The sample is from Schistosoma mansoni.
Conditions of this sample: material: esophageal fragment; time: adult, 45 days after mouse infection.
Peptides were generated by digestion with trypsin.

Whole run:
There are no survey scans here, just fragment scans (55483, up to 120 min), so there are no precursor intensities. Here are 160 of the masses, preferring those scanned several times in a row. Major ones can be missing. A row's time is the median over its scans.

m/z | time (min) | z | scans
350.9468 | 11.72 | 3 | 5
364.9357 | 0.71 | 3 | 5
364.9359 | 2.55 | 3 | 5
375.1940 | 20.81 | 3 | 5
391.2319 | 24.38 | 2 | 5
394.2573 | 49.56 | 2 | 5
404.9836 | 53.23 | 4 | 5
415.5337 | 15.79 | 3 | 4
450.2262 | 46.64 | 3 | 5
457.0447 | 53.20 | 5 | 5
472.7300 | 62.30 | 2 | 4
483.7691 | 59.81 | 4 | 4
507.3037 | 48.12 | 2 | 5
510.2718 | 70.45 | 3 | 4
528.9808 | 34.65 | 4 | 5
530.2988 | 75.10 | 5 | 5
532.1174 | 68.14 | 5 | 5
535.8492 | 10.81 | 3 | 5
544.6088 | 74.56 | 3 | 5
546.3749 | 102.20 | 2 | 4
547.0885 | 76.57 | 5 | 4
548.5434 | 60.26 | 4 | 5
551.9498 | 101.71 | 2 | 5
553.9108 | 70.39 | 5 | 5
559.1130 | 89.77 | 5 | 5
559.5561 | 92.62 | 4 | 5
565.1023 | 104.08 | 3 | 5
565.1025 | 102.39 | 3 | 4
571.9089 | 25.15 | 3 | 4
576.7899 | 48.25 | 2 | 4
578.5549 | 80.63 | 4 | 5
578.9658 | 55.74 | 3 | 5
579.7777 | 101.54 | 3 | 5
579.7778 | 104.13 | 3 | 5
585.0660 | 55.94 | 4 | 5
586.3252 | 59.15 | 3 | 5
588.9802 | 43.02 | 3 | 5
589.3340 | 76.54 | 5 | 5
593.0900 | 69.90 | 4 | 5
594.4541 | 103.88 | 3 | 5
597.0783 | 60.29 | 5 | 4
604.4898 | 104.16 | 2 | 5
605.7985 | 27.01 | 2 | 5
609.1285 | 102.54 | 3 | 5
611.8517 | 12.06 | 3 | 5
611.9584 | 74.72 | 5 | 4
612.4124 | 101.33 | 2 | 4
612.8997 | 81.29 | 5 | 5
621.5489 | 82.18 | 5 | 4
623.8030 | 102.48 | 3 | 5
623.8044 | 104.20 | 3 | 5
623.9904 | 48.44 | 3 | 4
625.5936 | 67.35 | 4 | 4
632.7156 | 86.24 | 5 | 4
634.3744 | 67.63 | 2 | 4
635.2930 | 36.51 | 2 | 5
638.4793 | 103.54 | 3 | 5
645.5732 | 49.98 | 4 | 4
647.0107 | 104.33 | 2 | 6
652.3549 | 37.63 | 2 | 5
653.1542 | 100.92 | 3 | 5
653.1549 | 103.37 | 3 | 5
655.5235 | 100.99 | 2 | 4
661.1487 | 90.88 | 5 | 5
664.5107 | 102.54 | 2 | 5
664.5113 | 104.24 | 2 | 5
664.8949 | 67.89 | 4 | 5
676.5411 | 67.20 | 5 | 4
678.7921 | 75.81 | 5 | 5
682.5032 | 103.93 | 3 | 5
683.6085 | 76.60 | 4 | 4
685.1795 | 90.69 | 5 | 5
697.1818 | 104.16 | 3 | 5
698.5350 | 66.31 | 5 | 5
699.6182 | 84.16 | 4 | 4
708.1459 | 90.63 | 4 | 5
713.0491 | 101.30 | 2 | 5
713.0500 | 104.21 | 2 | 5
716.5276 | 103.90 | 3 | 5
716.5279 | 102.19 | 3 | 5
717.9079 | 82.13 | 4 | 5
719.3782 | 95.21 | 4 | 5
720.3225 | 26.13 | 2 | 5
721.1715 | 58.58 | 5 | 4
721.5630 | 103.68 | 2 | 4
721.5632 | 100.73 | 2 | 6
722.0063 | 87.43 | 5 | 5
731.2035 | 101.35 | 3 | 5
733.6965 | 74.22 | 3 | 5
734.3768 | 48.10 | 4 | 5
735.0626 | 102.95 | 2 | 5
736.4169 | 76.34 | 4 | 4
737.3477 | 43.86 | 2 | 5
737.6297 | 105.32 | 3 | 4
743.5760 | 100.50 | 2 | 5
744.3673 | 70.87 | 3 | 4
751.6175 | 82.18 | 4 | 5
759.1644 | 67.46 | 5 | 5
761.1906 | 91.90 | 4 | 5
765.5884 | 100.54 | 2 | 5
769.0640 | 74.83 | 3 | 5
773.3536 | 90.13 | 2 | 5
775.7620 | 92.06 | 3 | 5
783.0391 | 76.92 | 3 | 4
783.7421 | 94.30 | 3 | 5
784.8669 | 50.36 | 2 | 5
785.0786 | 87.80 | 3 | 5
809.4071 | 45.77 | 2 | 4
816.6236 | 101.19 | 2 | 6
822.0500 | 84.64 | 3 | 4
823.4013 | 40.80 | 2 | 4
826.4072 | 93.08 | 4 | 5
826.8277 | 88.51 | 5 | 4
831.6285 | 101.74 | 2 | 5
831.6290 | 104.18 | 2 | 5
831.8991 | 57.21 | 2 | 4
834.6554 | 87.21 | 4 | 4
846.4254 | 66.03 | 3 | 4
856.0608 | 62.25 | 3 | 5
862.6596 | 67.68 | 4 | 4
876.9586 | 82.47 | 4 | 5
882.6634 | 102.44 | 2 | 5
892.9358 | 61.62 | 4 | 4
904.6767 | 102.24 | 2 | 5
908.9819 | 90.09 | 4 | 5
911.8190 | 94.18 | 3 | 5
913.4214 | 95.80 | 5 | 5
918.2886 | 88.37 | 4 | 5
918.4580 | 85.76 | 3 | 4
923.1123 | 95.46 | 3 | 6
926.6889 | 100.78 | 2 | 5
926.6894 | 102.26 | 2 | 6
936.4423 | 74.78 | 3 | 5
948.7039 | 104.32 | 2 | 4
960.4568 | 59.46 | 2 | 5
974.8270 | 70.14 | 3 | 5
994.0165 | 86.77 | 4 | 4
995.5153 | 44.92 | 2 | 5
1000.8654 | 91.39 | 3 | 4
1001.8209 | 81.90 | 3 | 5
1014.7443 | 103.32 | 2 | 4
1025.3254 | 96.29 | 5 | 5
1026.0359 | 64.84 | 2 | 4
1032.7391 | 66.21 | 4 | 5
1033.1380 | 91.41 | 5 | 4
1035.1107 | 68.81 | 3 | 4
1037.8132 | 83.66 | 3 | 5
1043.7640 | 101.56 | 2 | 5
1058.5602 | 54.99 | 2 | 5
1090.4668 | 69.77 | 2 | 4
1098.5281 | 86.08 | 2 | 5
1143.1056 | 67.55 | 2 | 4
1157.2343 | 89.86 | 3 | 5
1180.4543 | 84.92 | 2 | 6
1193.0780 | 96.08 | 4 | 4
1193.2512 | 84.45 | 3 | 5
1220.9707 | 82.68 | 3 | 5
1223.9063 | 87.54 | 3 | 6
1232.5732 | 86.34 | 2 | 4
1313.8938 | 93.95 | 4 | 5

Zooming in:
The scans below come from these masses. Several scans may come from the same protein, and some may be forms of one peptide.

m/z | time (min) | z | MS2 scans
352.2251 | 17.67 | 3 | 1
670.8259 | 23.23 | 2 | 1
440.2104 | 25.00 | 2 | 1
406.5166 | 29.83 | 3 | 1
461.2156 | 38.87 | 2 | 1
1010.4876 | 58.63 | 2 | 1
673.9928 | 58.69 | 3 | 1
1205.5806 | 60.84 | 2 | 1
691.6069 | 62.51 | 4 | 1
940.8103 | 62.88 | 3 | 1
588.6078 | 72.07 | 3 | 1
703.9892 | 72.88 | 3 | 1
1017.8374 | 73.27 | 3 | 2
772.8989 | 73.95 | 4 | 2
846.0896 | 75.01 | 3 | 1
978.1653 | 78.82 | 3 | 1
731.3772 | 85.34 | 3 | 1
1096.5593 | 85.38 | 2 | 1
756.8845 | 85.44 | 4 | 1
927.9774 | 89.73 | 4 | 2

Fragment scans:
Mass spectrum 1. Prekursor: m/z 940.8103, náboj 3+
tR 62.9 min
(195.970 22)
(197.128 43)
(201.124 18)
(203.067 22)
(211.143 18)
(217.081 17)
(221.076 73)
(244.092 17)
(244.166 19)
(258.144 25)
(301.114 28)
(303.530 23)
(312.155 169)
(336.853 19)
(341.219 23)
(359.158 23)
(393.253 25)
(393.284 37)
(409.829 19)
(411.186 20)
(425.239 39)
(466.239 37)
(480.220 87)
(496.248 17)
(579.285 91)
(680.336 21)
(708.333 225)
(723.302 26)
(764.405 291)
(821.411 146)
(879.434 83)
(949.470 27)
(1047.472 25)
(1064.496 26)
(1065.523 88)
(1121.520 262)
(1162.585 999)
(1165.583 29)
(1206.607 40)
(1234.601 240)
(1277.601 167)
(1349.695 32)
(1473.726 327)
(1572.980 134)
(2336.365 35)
Shortlist:
1. (cam)-LGHDVELQDGILPVDPSVDGQLYQR | fair, 65%
2. LGH(cam)DVELQDGILPVDPSVDGQLYQR | speculative, 10%
The fragments leave the site open.
Assigned peaks (top candidate): [(197.128, "int(PV)"), (211.143, "int(LP)"), (244.092, "int(QD)"), (301.114, "int(QDG)"), (312.155, "int(PVD)"), (425.239, "int(LPVD)"), (466.239, "y3"), (480.220, "b4"), (579.285, "b5"), (680.336, "y12-NH3^2"), (708.333, "b6"), (764.405, "y6"), (821.411, "b7"), (879.434, "y7"), (949.470, "b8"), (1047.472, "b9-NH3"), (1064.496, "b9"), (1065.523, "y9"), (1121.520, "b10"), (1162.585, "y10"), (1206.607, "a11"), (1234.601, "b11"), (1277.601, "y11"), (1473.726, "y13")]

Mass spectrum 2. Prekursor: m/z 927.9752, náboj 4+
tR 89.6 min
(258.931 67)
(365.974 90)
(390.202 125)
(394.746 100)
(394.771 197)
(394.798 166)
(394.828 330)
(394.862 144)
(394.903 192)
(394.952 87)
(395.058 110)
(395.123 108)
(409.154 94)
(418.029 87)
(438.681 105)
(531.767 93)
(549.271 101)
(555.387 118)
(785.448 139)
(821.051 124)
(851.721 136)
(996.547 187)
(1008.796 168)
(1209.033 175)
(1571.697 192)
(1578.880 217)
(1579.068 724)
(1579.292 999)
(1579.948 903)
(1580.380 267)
Shortlist: no confident match

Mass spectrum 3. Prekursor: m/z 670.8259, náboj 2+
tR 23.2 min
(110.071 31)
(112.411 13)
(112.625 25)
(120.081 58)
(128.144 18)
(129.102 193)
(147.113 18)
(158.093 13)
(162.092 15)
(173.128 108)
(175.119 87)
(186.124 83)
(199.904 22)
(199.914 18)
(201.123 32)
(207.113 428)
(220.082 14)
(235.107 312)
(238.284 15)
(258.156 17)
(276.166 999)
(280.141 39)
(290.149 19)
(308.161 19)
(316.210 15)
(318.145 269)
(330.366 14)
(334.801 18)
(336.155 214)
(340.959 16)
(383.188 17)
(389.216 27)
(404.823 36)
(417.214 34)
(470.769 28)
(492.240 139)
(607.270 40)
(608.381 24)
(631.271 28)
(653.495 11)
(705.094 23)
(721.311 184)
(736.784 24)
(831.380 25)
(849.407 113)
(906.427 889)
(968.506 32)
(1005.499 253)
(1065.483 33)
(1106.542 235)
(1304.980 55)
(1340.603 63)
Shortlist:
1. SFTVGKNDTDTR | firm, 99%
Assigned peaks: [(120.081, "F immonium"), (158.093, "y1-NH3"), (173.128, "int(TV-CO)"), (175.119, "y1"), (186.124, "int(GK)"), (201.123, "int(TV)"), (207.113, "a2"), (235.107, "b2"), (258.156, "y2-H2O"), (276.166, "y2"), (308.161, "a3"), (318.145, "b3-H2O"), (336.155, "b3"), (417.214, "b4-H2O"), (492.240, "b5"), (607.270, "y5"), (721.311, "y6"), (849.407, "b8"), (906.427, "y8"), (1005.499, "y9"), (1065.483, "b10"), (1106.542, "y10")]

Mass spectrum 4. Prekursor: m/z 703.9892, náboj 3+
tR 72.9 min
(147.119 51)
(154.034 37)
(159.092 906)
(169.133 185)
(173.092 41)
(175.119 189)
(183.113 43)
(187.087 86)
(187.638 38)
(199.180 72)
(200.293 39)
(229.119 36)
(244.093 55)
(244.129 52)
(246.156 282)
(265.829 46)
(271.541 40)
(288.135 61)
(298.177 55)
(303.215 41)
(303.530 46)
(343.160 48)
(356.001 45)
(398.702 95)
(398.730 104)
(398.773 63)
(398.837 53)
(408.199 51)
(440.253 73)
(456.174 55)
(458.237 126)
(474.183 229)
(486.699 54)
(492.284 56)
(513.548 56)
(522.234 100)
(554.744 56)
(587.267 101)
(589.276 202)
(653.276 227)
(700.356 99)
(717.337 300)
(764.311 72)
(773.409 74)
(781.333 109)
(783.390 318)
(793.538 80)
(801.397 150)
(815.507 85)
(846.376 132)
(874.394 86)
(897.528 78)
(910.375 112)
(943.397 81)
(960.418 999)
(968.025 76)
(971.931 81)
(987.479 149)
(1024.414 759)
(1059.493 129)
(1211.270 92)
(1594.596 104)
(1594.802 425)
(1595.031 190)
Shortlist:
1. DDKDILTWVNEQMM(ox)EAR | good, 95%
Assigned peaks: [(159.092, "W immonium"), (175.119, "y1"), (229.119, "int(DI)"), (244.093, "int(NE)"), (244.129, "int(DK)"), (246.156, "y2"), (288.135, "int(TW)"), (343.160, "int(VNE)"), (456.174, "b4-H2O"), (458.237, "y4-CH4SO"), (474.183, "b4"), (522.234, "y4"), (587.267, "b5"), (589.276, "y5-CH4SO"), (653.276, "y5"), (700.356, "b6"), (717.337, "y6-CH4SO"), (764.311, "y6-NH3"), (773.409, "a7"), (781.333, "y6"), (783.390, "b7-H2O"), (801.397, "b7"), (846.376, "y7-CH4SO"), (910.375, "y7"), (960.418, "y8-CH4SO"), (987.479, "b8"), (1024.414, "y8"), (1059.493, "y9-CH4SO")]

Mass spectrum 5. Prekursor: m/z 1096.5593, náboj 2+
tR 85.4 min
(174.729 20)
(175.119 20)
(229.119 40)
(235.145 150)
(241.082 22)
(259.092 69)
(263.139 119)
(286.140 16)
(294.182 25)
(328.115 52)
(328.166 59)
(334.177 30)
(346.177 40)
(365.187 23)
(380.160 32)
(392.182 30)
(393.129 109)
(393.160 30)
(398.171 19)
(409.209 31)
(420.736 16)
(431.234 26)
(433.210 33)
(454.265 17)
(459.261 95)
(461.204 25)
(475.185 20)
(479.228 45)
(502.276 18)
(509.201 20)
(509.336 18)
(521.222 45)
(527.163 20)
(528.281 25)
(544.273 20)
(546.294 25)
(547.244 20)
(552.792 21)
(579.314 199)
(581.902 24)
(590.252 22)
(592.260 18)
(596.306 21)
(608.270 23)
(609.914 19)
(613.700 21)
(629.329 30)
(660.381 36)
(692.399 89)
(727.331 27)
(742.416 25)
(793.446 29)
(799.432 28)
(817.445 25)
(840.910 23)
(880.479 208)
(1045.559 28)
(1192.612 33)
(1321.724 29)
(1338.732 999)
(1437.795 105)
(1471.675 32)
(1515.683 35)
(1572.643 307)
Shortlist:
1. YVEESFVPTFISTIGIDFK | firm, 99%
Assigned peaks: [(229.119, "int(VE)"), (235.145, "a2"), (241.082, "int(EE-H2O)"), (259.092, "int(EE)"), (263.139, "b2"), (286.140, "int(GID)"), (294.182, "y2"), (328.166, "int(PTF-H2O)"), (334.177, "int(SFV)"), (346.177, "int(PTF)"), (392.182, "b3"), (409.209, "y3"), (433.210, "int(GIDF)"), (459.261, "int(PTFI)"), (521.222, "b4"), (546.294, "int(PTFIS)"), (579.314, "y5"), (590.252, "b5-H2O"), (692.399, "y6"), (793.446, "y7"), (880.479, "y8"), (1338.732, "y12"), (1437.795, "y13")]

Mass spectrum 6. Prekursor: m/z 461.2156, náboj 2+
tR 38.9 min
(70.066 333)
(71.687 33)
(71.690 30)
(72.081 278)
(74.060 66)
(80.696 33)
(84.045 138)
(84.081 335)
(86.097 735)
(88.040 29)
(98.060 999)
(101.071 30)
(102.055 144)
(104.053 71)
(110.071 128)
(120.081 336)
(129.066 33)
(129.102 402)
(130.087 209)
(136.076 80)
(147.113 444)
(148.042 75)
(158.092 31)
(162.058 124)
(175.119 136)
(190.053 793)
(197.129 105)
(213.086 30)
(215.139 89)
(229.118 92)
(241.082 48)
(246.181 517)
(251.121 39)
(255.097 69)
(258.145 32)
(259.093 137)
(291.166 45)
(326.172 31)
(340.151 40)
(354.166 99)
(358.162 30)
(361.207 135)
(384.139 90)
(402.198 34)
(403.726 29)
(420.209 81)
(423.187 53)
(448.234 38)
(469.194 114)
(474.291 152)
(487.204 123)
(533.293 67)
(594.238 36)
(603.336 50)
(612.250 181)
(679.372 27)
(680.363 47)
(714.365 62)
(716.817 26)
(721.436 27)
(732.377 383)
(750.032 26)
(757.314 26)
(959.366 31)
Shortlist:
1. (ac)-M(ox)EELDVK | firm, 99%
Assigned peaks: [(72.081, "V immonium"), (84.045, "E-H2O immonium"), (84.081, "K-NH3 immonium"), (86.097, "L/I immonium"), (88.040, "D immonium"), (102.055, "E immonium"), (104.053, "M immonium"), (129.102, "y1-H2O"), (130.087, "y1-NH3"), (147.113, "y1"), (162.058, "a1"), (190.053, "b1"), (229.118, "int(LD)"), (241.082, "int(EE-H2O)"), (246.181, "y2"), (255.097, "b2-CH4SO"), (259.093, "int(EE)"), (340.151, "int(ELD-H2O)"), (358.162, "int(ELD)"), (361.207, "y3"), (384.139, "b3-CH4SO"), (474.291, "y4"), (487.204, "int(EELD)"), (603.336, "y5"), (612.250, "b5-CH4SO"), (714.365, "y6-H2O"), (732.377, "y6"), (757.314, "b6-H2O")]
Likely interfering peptide: EIFLESGK, 2+, precursor 461.75. Ions: y3 291.166, y4 420.209, y5 533.293, y6 680.363

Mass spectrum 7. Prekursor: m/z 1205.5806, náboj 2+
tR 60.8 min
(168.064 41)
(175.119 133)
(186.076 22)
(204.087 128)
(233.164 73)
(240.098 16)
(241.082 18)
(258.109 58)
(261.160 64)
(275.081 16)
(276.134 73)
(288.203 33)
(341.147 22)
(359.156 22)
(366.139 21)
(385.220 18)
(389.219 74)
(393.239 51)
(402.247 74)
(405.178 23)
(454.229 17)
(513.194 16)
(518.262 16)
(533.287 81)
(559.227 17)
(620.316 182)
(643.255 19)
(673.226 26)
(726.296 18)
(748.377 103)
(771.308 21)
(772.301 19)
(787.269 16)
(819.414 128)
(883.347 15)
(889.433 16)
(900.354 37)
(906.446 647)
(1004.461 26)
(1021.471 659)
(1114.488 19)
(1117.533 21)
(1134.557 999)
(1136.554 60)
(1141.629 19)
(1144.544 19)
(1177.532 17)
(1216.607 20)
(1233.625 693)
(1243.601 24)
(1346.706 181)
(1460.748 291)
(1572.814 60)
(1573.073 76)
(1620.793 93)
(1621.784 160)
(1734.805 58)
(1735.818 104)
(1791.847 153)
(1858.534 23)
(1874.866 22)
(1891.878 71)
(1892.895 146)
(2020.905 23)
Shortlist:
1. LFQETGNC(cam)NLVIDSAQSMNIR | firm, 99%
Assigned peaks: [(175.119, "y1"), (233.164, "a2"), (240.098, "int(QE-H2O)"), (258.109, "int(QE)"), (261.160, "b2"), (275.081, "int(NC(cam))"), (276.134, "int(FQ)"), (288.203, "y2"), (341.147, "int(QET-H2O)"), (359.156, "int(QET)"), (385.220, "y3-NH3"), (389.219, "b3"), (402.247, "y3"), (405.178, "int(FQE)"), (518.262, "b4"), (533.287, "y4"), (620.316, "y5"), (748.377, "y6"), (819.414, "y7"), (906.446, "y8"), (1021.471, "y9"), (1117.533, "y10-NH3"), (1134.557, "y10"), (1177.532, "b10"), (1216.607, "y11-NH3"), (1233.625, "y11"), (1346.706, "y12"), (1460.748, "y13"), (1620.793, "y14"), (1621.784, "y14+i"), (1791.847, "y16"), (1874.866, "y17-H2O"), (1892.895, "y17")]

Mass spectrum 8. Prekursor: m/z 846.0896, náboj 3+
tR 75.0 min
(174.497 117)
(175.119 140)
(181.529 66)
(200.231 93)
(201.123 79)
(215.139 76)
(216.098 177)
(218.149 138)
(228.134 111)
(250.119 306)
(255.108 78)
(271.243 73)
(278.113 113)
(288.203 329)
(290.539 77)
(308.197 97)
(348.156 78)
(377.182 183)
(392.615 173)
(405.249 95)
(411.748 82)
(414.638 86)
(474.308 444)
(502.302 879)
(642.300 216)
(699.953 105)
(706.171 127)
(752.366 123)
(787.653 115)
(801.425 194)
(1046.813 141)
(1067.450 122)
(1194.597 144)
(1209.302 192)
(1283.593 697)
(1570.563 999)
Shortlist:
1. NYVFDIPPPPIPPTEMYSPYAK | tentative, 60%
Assigned peaks: [(201.123, "y2-NH3"), (218.149, "y2"), (250.119, "a2"), (278.113, "b2"), (308.197, "int(IPP)"), (348.156, "int(YSP)"), (377.182, "b3"), (405.249, "int(IPPP)"), (502.302, "int(PPPPI)"), (642.300, "y11^2"), (752.366, "b6"), (1283.593, "y11")]

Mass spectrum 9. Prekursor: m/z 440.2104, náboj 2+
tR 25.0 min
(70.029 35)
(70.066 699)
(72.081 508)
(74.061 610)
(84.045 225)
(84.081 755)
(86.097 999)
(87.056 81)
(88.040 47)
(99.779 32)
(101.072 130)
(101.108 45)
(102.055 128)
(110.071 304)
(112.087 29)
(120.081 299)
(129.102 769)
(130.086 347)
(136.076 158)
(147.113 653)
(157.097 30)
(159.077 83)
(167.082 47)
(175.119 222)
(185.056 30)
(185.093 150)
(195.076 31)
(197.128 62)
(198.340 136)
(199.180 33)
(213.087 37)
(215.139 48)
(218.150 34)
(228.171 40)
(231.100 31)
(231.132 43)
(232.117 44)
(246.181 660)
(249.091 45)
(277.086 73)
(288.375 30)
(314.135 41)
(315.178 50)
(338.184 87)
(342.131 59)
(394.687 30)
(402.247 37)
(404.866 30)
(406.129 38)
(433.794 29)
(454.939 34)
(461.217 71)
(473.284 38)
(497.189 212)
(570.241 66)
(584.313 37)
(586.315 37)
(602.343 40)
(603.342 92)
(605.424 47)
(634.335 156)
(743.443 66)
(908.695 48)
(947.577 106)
Relative to scan 6, the neutral mass is about 42.01 Da lighter. The peaks in common include that scan's y1, y2 and y5.
Shortlist:
1. M(ox)EELDVK | good, 90%
Assigned peaks: [(72.081, "V immonium"), (84.045, "E-H2O immonium"), (84.081, "K-NH3 immonium"), (86.097, "L/I immonium"), (88.040, "D immonium"), (101.108, "K immonium"), (102.055, "E immonium"), (129.102, "y1-H2O"), (130.086, "y1-NH3"), (147.113, "y1"), (213.087, "b2-CH4SO"), (228.171, "y2-H2O"), (246.181, "y2"), (249.091, "a2"), (277.086, "b2"), (342.131, "b3-CH4SO"), (406.129, "b3"), (570.241, "b5-CH4SO"), (586.315, "y5-NH3"), (603.342, "y5")]

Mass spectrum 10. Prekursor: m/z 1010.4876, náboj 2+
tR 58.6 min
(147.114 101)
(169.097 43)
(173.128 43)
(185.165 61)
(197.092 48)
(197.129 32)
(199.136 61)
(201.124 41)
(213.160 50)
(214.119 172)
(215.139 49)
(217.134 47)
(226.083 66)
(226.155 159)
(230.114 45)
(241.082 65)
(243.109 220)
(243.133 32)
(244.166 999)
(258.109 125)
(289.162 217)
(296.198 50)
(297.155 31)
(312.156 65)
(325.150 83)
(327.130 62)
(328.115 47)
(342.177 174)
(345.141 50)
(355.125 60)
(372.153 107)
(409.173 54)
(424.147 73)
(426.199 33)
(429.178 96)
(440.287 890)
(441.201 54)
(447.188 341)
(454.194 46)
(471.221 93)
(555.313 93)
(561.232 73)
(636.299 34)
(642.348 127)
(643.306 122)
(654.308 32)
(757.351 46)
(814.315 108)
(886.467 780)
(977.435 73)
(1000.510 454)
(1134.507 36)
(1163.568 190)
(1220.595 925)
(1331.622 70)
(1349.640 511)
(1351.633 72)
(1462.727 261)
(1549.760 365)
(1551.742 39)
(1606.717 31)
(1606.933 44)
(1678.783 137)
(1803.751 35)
Shortlist:
1. VNQESLEGYNPFSDPVPK | firm, 99%
Assigned peaks: [(147.114, "y1"), (173.128, "int(SL-CO)"), (197.092, "b2-NH3"), (197.129, "int(PV)"), (201.124, "int(SL)"), (214.119, "b2"), (215.139, "int(LE-CO)"), (226.155, "y2-H2O"), (230.114, "int(QE-CO)"), (243.109, "int(NQ)"), (243.133, "int(LE)"), (244.166, "y2"), (258.109, "int(QE)"), (312.156, "int(DPV)"), (325.150, "b3-NH3"), (327.130, "int(QES-H2O)"), (342.177, "b3"), (345.141, "int(QES)"), (372.153, "int(NQE)"), (440.287, "y4"), (447.188, "int(PFSD)"), (454.194, "b4-NH3"), (471.221, "b4"), (555.313, "y5"), (642.348, "y6"), (643.306, "int(PFSDPV)"), (654.308, "b6-NH3"), (886.467, "y8"), (1000.510, "y9"), (1134.507, "b10"), (1163.568, "y10"), (1220.595, "y11"), (1331.622, "y12-H2O"), (1349.640, "y12"), (1462.727, "y13"), (1549.760, "y14"), (1678.783, "y15")]

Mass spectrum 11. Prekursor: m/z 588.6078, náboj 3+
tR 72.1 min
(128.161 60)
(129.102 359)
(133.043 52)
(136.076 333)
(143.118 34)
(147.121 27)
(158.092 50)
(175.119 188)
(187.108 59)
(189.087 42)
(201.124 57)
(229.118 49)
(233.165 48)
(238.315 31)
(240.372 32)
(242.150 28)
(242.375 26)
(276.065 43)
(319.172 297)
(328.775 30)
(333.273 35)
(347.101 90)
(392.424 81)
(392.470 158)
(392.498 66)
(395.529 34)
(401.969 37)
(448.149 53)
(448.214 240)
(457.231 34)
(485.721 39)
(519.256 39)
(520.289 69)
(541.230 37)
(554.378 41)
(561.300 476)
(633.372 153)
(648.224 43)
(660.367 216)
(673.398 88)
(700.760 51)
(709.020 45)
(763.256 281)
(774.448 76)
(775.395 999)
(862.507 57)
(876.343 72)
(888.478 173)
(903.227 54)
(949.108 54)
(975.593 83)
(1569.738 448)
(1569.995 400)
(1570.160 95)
Shortlist:
1. C(cam)DATAEDLIDVIEGSR | firm, 99%
Assigned peaks: [(133.043, "a1"), (158.092, "y1-NH3"), (175.119, "y1"), (201.124, "int(DL-CO)"), (229.118, "int(DL)"), (276.065, "b2"), (319.172, "y3"), (347.101, "b3"), (448.149, "b4"), (448.214, "y4"), (457.231, "int(DLID)"), (561.300, "y5"), (648.224, "b6"), (660.367, "y6"), (763.256, "b7"), (775.395, "y7"), (876.343, "b8"), (888.478, "y8")]

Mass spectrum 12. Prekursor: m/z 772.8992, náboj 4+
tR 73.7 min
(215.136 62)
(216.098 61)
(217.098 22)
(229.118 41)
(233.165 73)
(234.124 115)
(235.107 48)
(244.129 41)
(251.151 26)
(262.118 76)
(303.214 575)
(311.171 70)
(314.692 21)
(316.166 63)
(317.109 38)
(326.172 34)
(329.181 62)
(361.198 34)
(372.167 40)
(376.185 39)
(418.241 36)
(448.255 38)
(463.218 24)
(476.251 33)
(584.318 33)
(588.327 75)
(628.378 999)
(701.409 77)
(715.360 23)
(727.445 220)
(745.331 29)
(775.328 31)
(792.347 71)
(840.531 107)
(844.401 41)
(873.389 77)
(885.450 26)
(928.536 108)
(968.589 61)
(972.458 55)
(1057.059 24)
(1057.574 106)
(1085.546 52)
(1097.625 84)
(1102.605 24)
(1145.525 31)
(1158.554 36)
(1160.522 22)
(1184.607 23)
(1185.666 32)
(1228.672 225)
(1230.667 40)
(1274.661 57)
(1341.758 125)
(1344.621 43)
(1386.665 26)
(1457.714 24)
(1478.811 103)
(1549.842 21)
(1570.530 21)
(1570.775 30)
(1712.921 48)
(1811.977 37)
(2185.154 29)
Shortlist:
1. ITNFNSDLADSVVYAHLMEQIVPIDKR | firm, 99%
Assigned peaks: [(215.136, "b2"), (216.098, "int(TN)"), (229.118, "int(DL)"), (234.124, "int(NF-CO)"), (235.107, "int(YA)"), (244.129, "int(DK)"), (251.151, "int(HL)"), (262.118, "int(NF)"), (303.214, "y2"), (311.171, "b3-H2O"), (314.692, "y5^2"), (317.109, "int(NSD)"), (326.172, "int(PID)"), (329.181, "b3"), (372.167, "int(YAH)"), (418.241, "y3"), (448.255, "a4"), (476.251, "b4"), (628.378, "y5"), (727.445, "y6"), (775.328, "b7-NH3"), (792.347, "b7"), (840.531, "y7"), (968.589, "y8"), (1057.059, "y18^2"), (1097.625, "y9"), (1160.522, "b11-H2O"), (1228.672, "y10"), (1341.758, "y11"), (1478.811, "y12"), (1549.842, "y13"), (1712.921, "y14"), (1811.977, "y15")]
Likely interfering peptide: VSFLDIMEGNHGESNC(cam)DKENLINIWR, 4+, precursor 773.37. Ions: y2 361.198, y4 588.327, y5 701.409, y7 928.536, y8 1057.574, y9 1185.666

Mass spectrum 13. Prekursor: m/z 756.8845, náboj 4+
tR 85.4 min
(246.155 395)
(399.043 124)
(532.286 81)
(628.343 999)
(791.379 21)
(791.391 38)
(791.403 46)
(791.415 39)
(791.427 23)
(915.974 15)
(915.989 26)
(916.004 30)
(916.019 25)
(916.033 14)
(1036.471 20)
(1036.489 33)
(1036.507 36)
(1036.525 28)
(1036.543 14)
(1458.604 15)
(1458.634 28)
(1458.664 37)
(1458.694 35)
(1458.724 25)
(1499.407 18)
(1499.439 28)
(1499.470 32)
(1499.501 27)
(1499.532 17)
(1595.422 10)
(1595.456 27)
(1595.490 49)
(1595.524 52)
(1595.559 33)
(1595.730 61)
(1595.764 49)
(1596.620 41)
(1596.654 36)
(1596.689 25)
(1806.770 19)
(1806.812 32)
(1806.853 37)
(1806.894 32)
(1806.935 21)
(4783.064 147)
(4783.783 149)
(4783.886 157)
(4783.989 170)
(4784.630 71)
Shortlist:
1. NNDNRDRLNLAFLATLFNMYPGLDAR | tentative, 60%
Assigned peaks: [(246.155, "y2"), (628.343, "y6"), (791.403, "y7"), (1036.489, "y9")]

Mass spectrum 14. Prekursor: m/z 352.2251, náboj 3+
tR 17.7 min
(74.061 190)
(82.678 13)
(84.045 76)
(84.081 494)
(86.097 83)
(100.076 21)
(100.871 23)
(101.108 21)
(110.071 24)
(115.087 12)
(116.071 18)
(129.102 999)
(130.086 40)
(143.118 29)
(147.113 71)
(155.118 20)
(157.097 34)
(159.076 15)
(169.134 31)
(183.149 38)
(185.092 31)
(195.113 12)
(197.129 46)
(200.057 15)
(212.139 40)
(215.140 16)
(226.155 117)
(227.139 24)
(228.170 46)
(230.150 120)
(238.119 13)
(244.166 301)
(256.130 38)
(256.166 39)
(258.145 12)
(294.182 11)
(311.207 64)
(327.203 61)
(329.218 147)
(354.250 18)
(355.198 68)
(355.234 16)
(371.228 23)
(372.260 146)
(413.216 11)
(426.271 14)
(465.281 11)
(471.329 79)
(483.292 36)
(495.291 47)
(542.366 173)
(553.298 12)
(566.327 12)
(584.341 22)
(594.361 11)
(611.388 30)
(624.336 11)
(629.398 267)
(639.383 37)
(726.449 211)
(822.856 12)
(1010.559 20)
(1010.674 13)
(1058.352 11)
Shortlist:
1. TKVPSAVKPK | firm, 99%
Assigned peaks: [(74.061, "y1^2"), (84.081, "K-NH3 immonium"), (101.108, "K immonium"), (129.102, "y1-H2O"), (130.086, "y1-NH3"), (147.113, "y1"), (157.097, "int(PS-CO)"), (159.076, "int(SA)"), (169.134, "int(VP-CO)"), (185.092, "int(PS)"), (197.129, "int(VP)"), (212.139, "b2-H2O"), (226.155, "y2-H2O"), (227.139, "y2-NH3"), (228.170, "int(KV)"), (230.150, "b2"), (238.119, "int(PSA-H2O)"), (244.166, "y2"), (256.130, "int(PSA)"), (258.145, "int(SAV)"), (311.207, "b3-H2O"), (329.218, "b3"), (354.250, "y3-H2O"), (355.198, "int(VPSA)"), (355.234, "y3-NH3"), (372.260, "y3"), (426.271, "b4"), (471.329, "y4"), (483.292, "int(PSAVK)"), (495.291, "b5-H2O"), (542.366, "y5"), (566.327, "b6-H2O"), (584.341, "b6"), (611.388, "y6-H2O"), (629.398, "y6"), (726.449, "y7")]

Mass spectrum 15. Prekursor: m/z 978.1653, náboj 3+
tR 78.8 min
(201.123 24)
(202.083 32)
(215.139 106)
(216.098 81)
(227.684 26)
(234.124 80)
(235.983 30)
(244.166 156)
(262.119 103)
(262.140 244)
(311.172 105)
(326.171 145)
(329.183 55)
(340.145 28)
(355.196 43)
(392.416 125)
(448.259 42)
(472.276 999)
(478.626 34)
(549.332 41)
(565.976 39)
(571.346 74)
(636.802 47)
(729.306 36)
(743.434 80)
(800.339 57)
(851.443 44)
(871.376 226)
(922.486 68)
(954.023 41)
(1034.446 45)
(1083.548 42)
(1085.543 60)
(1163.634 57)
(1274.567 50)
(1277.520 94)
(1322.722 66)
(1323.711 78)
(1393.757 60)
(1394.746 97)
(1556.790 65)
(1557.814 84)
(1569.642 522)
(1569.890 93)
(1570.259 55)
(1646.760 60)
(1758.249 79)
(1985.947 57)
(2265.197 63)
Compared with scan 12, this peptide measures about 156.09 Da lighter. Recurring here: scan 12's b2 and b3. Moved by the same mass: scan 12's y3 to 262.140 (y2 here), y5 to 472.276 (y4 here), y6 to 571.346 (y5 here), y12 to 1322.722 (y11 here), y13 to 1393.757 (y12 here).
Shortlist:
1. ITNFNSDLADSVVYAHLMEQIVPIDK | good, 90%
Assigned peaks: [(215.139, "b2"), (262.140, "y2"), (311.172, "b3-H2O"), (326.171, "int(PID)"), (329.183, "b3"), (472.276, "y4"), (571.346, "y5"), (1322.722, "y11"), (1393.757, "y12")]

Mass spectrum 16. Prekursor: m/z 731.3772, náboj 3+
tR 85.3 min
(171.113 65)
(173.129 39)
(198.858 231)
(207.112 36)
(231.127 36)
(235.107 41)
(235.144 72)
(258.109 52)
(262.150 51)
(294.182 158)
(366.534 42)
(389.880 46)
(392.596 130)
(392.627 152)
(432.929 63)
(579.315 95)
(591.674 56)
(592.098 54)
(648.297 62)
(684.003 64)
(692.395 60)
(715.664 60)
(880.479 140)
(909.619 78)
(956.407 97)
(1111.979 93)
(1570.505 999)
Same neutral mass as scan 5, at another charge and at about the same time. Recurring here: scan 5's y2, y5, y6 and y8.
Shortlist:
1. YVEESFVPTFISTIGIDFK | tentative, 60%
Assigned peaks: [(235.144, "a2"), (294.182, "y2"), (579.315, "y5"), (692.395, "y6"), (880.479, "y8")]

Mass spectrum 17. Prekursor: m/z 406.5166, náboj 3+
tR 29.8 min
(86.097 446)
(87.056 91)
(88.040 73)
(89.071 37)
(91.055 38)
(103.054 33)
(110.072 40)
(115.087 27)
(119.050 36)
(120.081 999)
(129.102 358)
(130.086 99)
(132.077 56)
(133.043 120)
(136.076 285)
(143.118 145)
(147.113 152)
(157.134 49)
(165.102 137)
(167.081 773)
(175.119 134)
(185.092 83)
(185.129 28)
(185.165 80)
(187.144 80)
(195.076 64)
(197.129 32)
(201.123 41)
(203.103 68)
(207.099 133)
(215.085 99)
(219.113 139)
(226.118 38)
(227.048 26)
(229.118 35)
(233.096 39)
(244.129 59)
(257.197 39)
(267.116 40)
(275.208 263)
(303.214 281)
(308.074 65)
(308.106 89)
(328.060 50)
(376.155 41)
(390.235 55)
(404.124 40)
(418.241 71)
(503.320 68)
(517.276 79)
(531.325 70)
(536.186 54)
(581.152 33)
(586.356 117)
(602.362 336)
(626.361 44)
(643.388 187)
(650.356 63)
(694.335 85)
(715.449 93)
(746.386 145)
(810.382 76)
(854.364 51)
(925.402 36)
Shortlist:
1. EMFC(cam)M(ox)IDKK | firm, 99%
Assigned peaks: [(86.097, "L/I immonium"), (88.040, "D immonium"), (120.081, "F immonium"), (129.102, "y1-H2O"), (130.086, "y1-NH3"), (133.043, "C(cam) immonium"), (147.113, "y1"), (233.096, "a2"), (257.197, "y2-H2O"), (275.208, "y2"), (376.155, "int(M(ox)ID)"), (390.235, "y3"), (503.320, "y4"), (536.186, "int(C(cam)M(ox)ID)"), (586.356, "y5-CH4SO"), (650.356, "y5"), (746.386, "y6-CH4SO"), (810.382, "y6")]
Likely interfering peptide: NC(cam)EVIALDKR, 3+, precursor 406.55. Ions: y1 175.119, y2 303.214, b3 404.124, y3 418.241, y4 531.325, y5 602.362, y6 715.449

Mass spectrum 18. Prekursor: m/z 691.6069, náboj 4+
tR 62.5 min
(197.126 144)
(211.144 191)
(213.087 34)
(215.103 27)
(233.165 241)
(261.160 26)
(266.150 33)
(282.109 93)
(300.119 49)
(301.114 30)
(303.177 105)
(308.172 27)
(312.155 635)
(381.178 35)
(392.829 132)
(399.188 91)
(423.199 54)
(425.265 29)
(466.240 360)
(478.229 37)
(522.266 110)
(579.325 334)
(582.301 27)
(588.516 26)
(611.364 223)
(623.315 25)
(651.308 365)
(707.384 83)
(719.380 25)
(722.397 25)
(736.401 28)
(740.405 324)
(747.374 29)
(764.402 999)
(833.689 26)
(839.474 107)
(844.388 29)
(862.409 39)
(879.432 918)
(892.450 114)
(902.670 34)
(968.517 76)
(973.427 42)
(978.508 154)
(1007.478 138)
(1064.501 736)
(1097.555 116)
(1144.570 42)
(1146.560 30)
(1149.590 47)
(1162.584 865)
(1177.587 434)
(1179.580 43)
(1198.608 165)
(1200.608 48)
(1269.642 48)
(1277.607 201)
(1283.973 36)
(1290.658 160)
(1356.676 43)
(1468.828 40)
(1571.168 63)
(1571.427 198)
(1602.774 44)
Shortlist:
1. LGHDVELQDGILPVDPSVDGQLYQR | firm, 99%
Assigned peaks: [(211.144, "int(LP)"), (213.087, "int(DP)"), (215.103, "int(DV)"), (282.109, "int(DPS-H2O)"), (300.119, "int(DPS)"), (301.114, "int(QDG)"), (303.177, "y2"), (308.172, "b3"), (312.155, "int(PVD)"), (399.188, "int(VDPS)"), (423.199, "b4"), (466.240, "y3"), (522.266, "b5"), (579.325, "y4"), (623.315, "a6"), (651.308, "b6"), (707.384, "y5"), (747.374, "y6-NH3"), (862.409, "y7-NH3"), (879.432, "y7"), (892.450, "b8"), (978.508, "y8"), (1007.478, "b9"), (1064.501, "b10"), (1144.570, "y10-H2O"), (1149.590, "b22^2"), (1162.584, "y10"), (1177.587, "b11"), (1277.607, "y11"), (1290.658, "b12")]

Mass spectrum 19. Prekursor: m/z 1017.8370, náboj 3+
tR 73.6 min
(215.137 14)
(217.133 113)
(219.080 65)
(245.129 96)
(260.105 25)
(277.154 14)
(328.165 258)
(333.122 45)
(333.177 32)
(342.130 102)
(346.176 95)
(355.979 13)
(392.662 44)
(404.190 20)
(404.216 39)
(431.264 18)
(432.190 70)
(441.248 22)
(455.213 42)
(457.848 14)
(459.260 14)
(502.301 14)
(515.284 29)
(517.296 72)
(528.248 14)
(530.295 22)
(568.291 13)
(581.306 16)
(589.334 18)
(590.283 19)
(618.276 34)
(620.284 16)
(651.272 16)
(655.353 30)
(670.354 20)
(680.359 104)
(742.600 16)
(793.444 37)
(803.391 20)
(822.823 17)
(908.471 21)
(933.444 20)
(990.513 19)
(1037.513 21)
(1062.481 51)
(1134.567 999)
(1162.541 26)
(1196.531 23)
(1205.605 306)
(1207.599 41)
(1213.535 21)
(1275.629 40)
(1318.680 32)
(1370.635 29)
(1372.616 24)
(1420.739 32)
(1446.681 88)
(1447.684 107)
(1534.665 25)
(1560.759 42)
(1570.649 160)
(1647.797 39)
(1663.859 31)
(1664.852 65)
Shortlist:
1. AM(ox)NVLNNNETLGTPFTLAPEDIYLAGEK | firm, 99%
Assigned peaks: [(215.137, "int(TL)"), (217.133, "int(PF-CO)"), (219.080, "b2"), (245.129, "int(PF)"), (277.154, "int(IY)"), (328.165, "int(TPF-H2O)"), (333.122, "b3"), (333.177, "y3"), (342.130, "int(PED)"), (346.176, "int(TPF)"), (404.216, "y4"), (432.190, "b4"), (441.248, "int(NVLN)"), (455.213, "int(PEDI)"), (459.260, "int(PFTL)"), (517.296, "y5"), (528.248, "b5-NH3"), (530.295, "int(PFTLA)"), (618.276, "int(PEDIY)"), (680.359, "y6"), (793.444, "y7"), (908.471, "y8"), (1037.513, "y9"), (1134.567, "y10"), (1205.605, "y11"), (1318.680, "y12"), (1370.635, "b13-H2O"), (1663.859, "y15")]

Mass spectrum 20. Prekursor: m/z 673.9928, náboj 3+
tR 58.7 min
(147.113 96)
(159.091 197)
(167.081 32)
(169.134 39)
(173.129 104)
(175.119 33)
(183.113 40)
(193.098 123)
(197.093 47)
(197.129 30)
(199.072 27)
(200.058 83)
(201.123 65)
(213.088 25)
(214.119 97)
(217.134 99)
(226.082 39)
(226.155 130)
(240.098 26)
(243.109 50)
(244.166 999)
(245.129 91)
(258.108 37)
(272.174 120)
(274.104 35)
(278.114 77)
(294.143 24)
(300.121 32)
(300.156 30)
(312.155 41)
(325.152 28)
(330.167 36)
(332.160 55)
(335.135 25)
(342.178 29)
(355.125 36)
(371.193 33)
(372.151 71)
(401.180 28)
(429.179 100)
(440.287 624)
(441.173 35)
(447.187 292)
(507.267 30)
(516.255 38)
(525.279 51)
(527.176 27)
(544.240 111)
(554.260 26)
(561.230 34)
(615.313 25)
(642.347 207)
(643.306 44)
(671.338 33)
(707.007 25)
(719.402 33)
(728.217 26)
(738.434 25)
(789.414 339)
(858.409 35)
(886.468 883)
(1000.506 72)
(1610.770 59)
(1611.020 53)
Same neutral mass as scan 10, in a different charge state and at about the same time. Recurring here: scan 10's b2, b3, y1, y2, y4, y6, y8 and y9.
Shortlist:
1. VNQESLEGYNPFSDPVPK | firm, 99%
Assigned peaks: [(147.113, "y1"), (169.134, "int(PV-CO)"), (173.129, "int(SL-CO)"), (183.113, "int(SL-H2O)"), (197.093, "b2-NH3"), (197.129, "int(PV)"), (201.123, "int(SL)"), (213.088, "int(DP)"), (214.119, "b2"), (217.134, "int(PF-CO)"), (226.155, "y2-H2O"), (240.098, "int(QE-H2O)"), (243.109, "int(NQ)"), (244.166, "y2"), (245.129, "int(PF)"), (258.108, "int(QE)"), (278.114, "int(YN)"), (300.121, "int(SDP)"), (300.156, "int(LEG)"), (312.155, "int(DPV)"), (325.152, "b3-NH3"), (330.167, "int(ESL)"), (332.160, "int(PFS)"), (335.135, "int(GYN)"), (342.178, "b3"), (372.151, "int(NQE)"), (440.287, "y4"), (447.187, "int(PFSD)"), (544.240, "int(PFSDP)"), (642.347, "y6"), (643.306, "int(PFSDPV)"), (671.338, "b6"), (789.414, "y7"), (886.468, "y8"), (1000.506, "y9")]

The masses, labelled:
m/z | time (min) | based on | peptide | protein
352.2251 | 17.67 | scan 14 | TKVPSAVKPK | Linker histone H1 (G4LZC4)
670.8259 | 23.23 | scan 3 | SFTVGKNDTDTR | Fimbrin, putative (A0A3Q0KEJ8)
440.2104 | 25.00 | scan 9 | M(ox)EELDVK | Putative calmodulin-3 (CaM-3) (G4VR86)
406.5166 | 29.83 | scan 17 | EMFC(cam)M(ox)IDKK | Putative calmodulin-3 (CaM-3) (G4VR86)
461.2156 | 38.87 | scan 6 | (ac)-M(ox)EELDVK | Putative calmodulin-3 (CaM-3) (G4VR86)
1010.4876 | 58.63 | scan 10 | VNQESLEGYNPFSDPVPK | Secretory carrier-associated membrane protein (A0A3Q0KL87)
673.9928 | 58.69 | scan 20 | VNQESLEGYNPFSDPVPK | Secretory carrier-associated membrane protein (A0A3Q0KL87)
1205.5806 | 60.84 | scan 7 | LFQETGNC(cam)NLVIDSAQSMNIR | Fimbrin, putative (A0A3Q0KEJ8)
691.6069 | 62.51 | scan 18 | LGHDVELQDGILPVDPSVDGQLYQR | Fimbrin, putative (A0A3Q0KEJ8)
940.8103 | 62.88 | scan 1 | (cam)-LGHDVELQDGILPVDPSVDGQLYQR (uncertain) | Fimbrin, putative (A0A3Q0KEJ8), if the peptide is right
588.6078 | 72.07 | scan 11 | C(cam)DATAEDLIDVIEGSR | Developmentally-regulated GTP-binding protein 1 (A0A3Q0KT52)
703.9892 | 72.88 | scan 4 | DDKDILTWVNEQMM(ox)EAR | Fimbrin, putative (A0A3Q0KEJ8)
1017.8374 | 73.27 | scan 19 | AM(ox)NVLNNNETLGTPFTLAPEDIYLAGEK | Fimbrin, putative (A0A3Q0KEJ8)
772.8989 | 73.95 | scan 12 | ITNFNSDLADSVVYAHLMEQIVPIDKR | Fimbrin, putative (A0A3Q0KEJ8)
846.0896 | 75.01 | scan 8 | NYVFDIPPPPIPPTEMYSPYAK (uncertain) | Secretory carrier-associated membrane protein (A0A3Q0KL87), if the peptide is right
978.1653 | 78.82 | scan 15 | ITNFNSDLADSVVYAHLMEQIVPIDK | Fimbrin, putative (A0A3Q0KEJ8)
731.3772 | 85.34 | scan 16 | YVEESFVPTFISTIGIDFK (uncertain) | Ras-related protein Rab-13 (Q26554), if the peptide is right
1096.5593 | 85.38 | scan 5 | YVEESFVPTFISTIGIDFK | Ras-related protein Rab-13 (Q26554)
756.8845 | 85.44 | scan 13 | NNDNRDRLNLAFLATLFNMYPGLDAR (uncertain) | Fimbrin, putative (A0A3Q0KEJ8), if the peptide is right
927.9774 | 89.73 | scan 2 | not assigned | -

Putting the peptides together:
- Scans 3, 4, 7, 12, 15, 18 and 19: 7 peptides of Fimbrin, putative (A0A3Q0KEJ8). These scans cover residues 95-106, 125-149, 282-308, 327-354, 449-469 and 515-531 of its 651 residues. Scans 1 and 13 may belong here too.
- Scans 6, 9 and 17: 2 peptides of Putative calmodulin-3 (CaM-3) (G4VR86). These scans cover residues 1-16 of its 73 residues.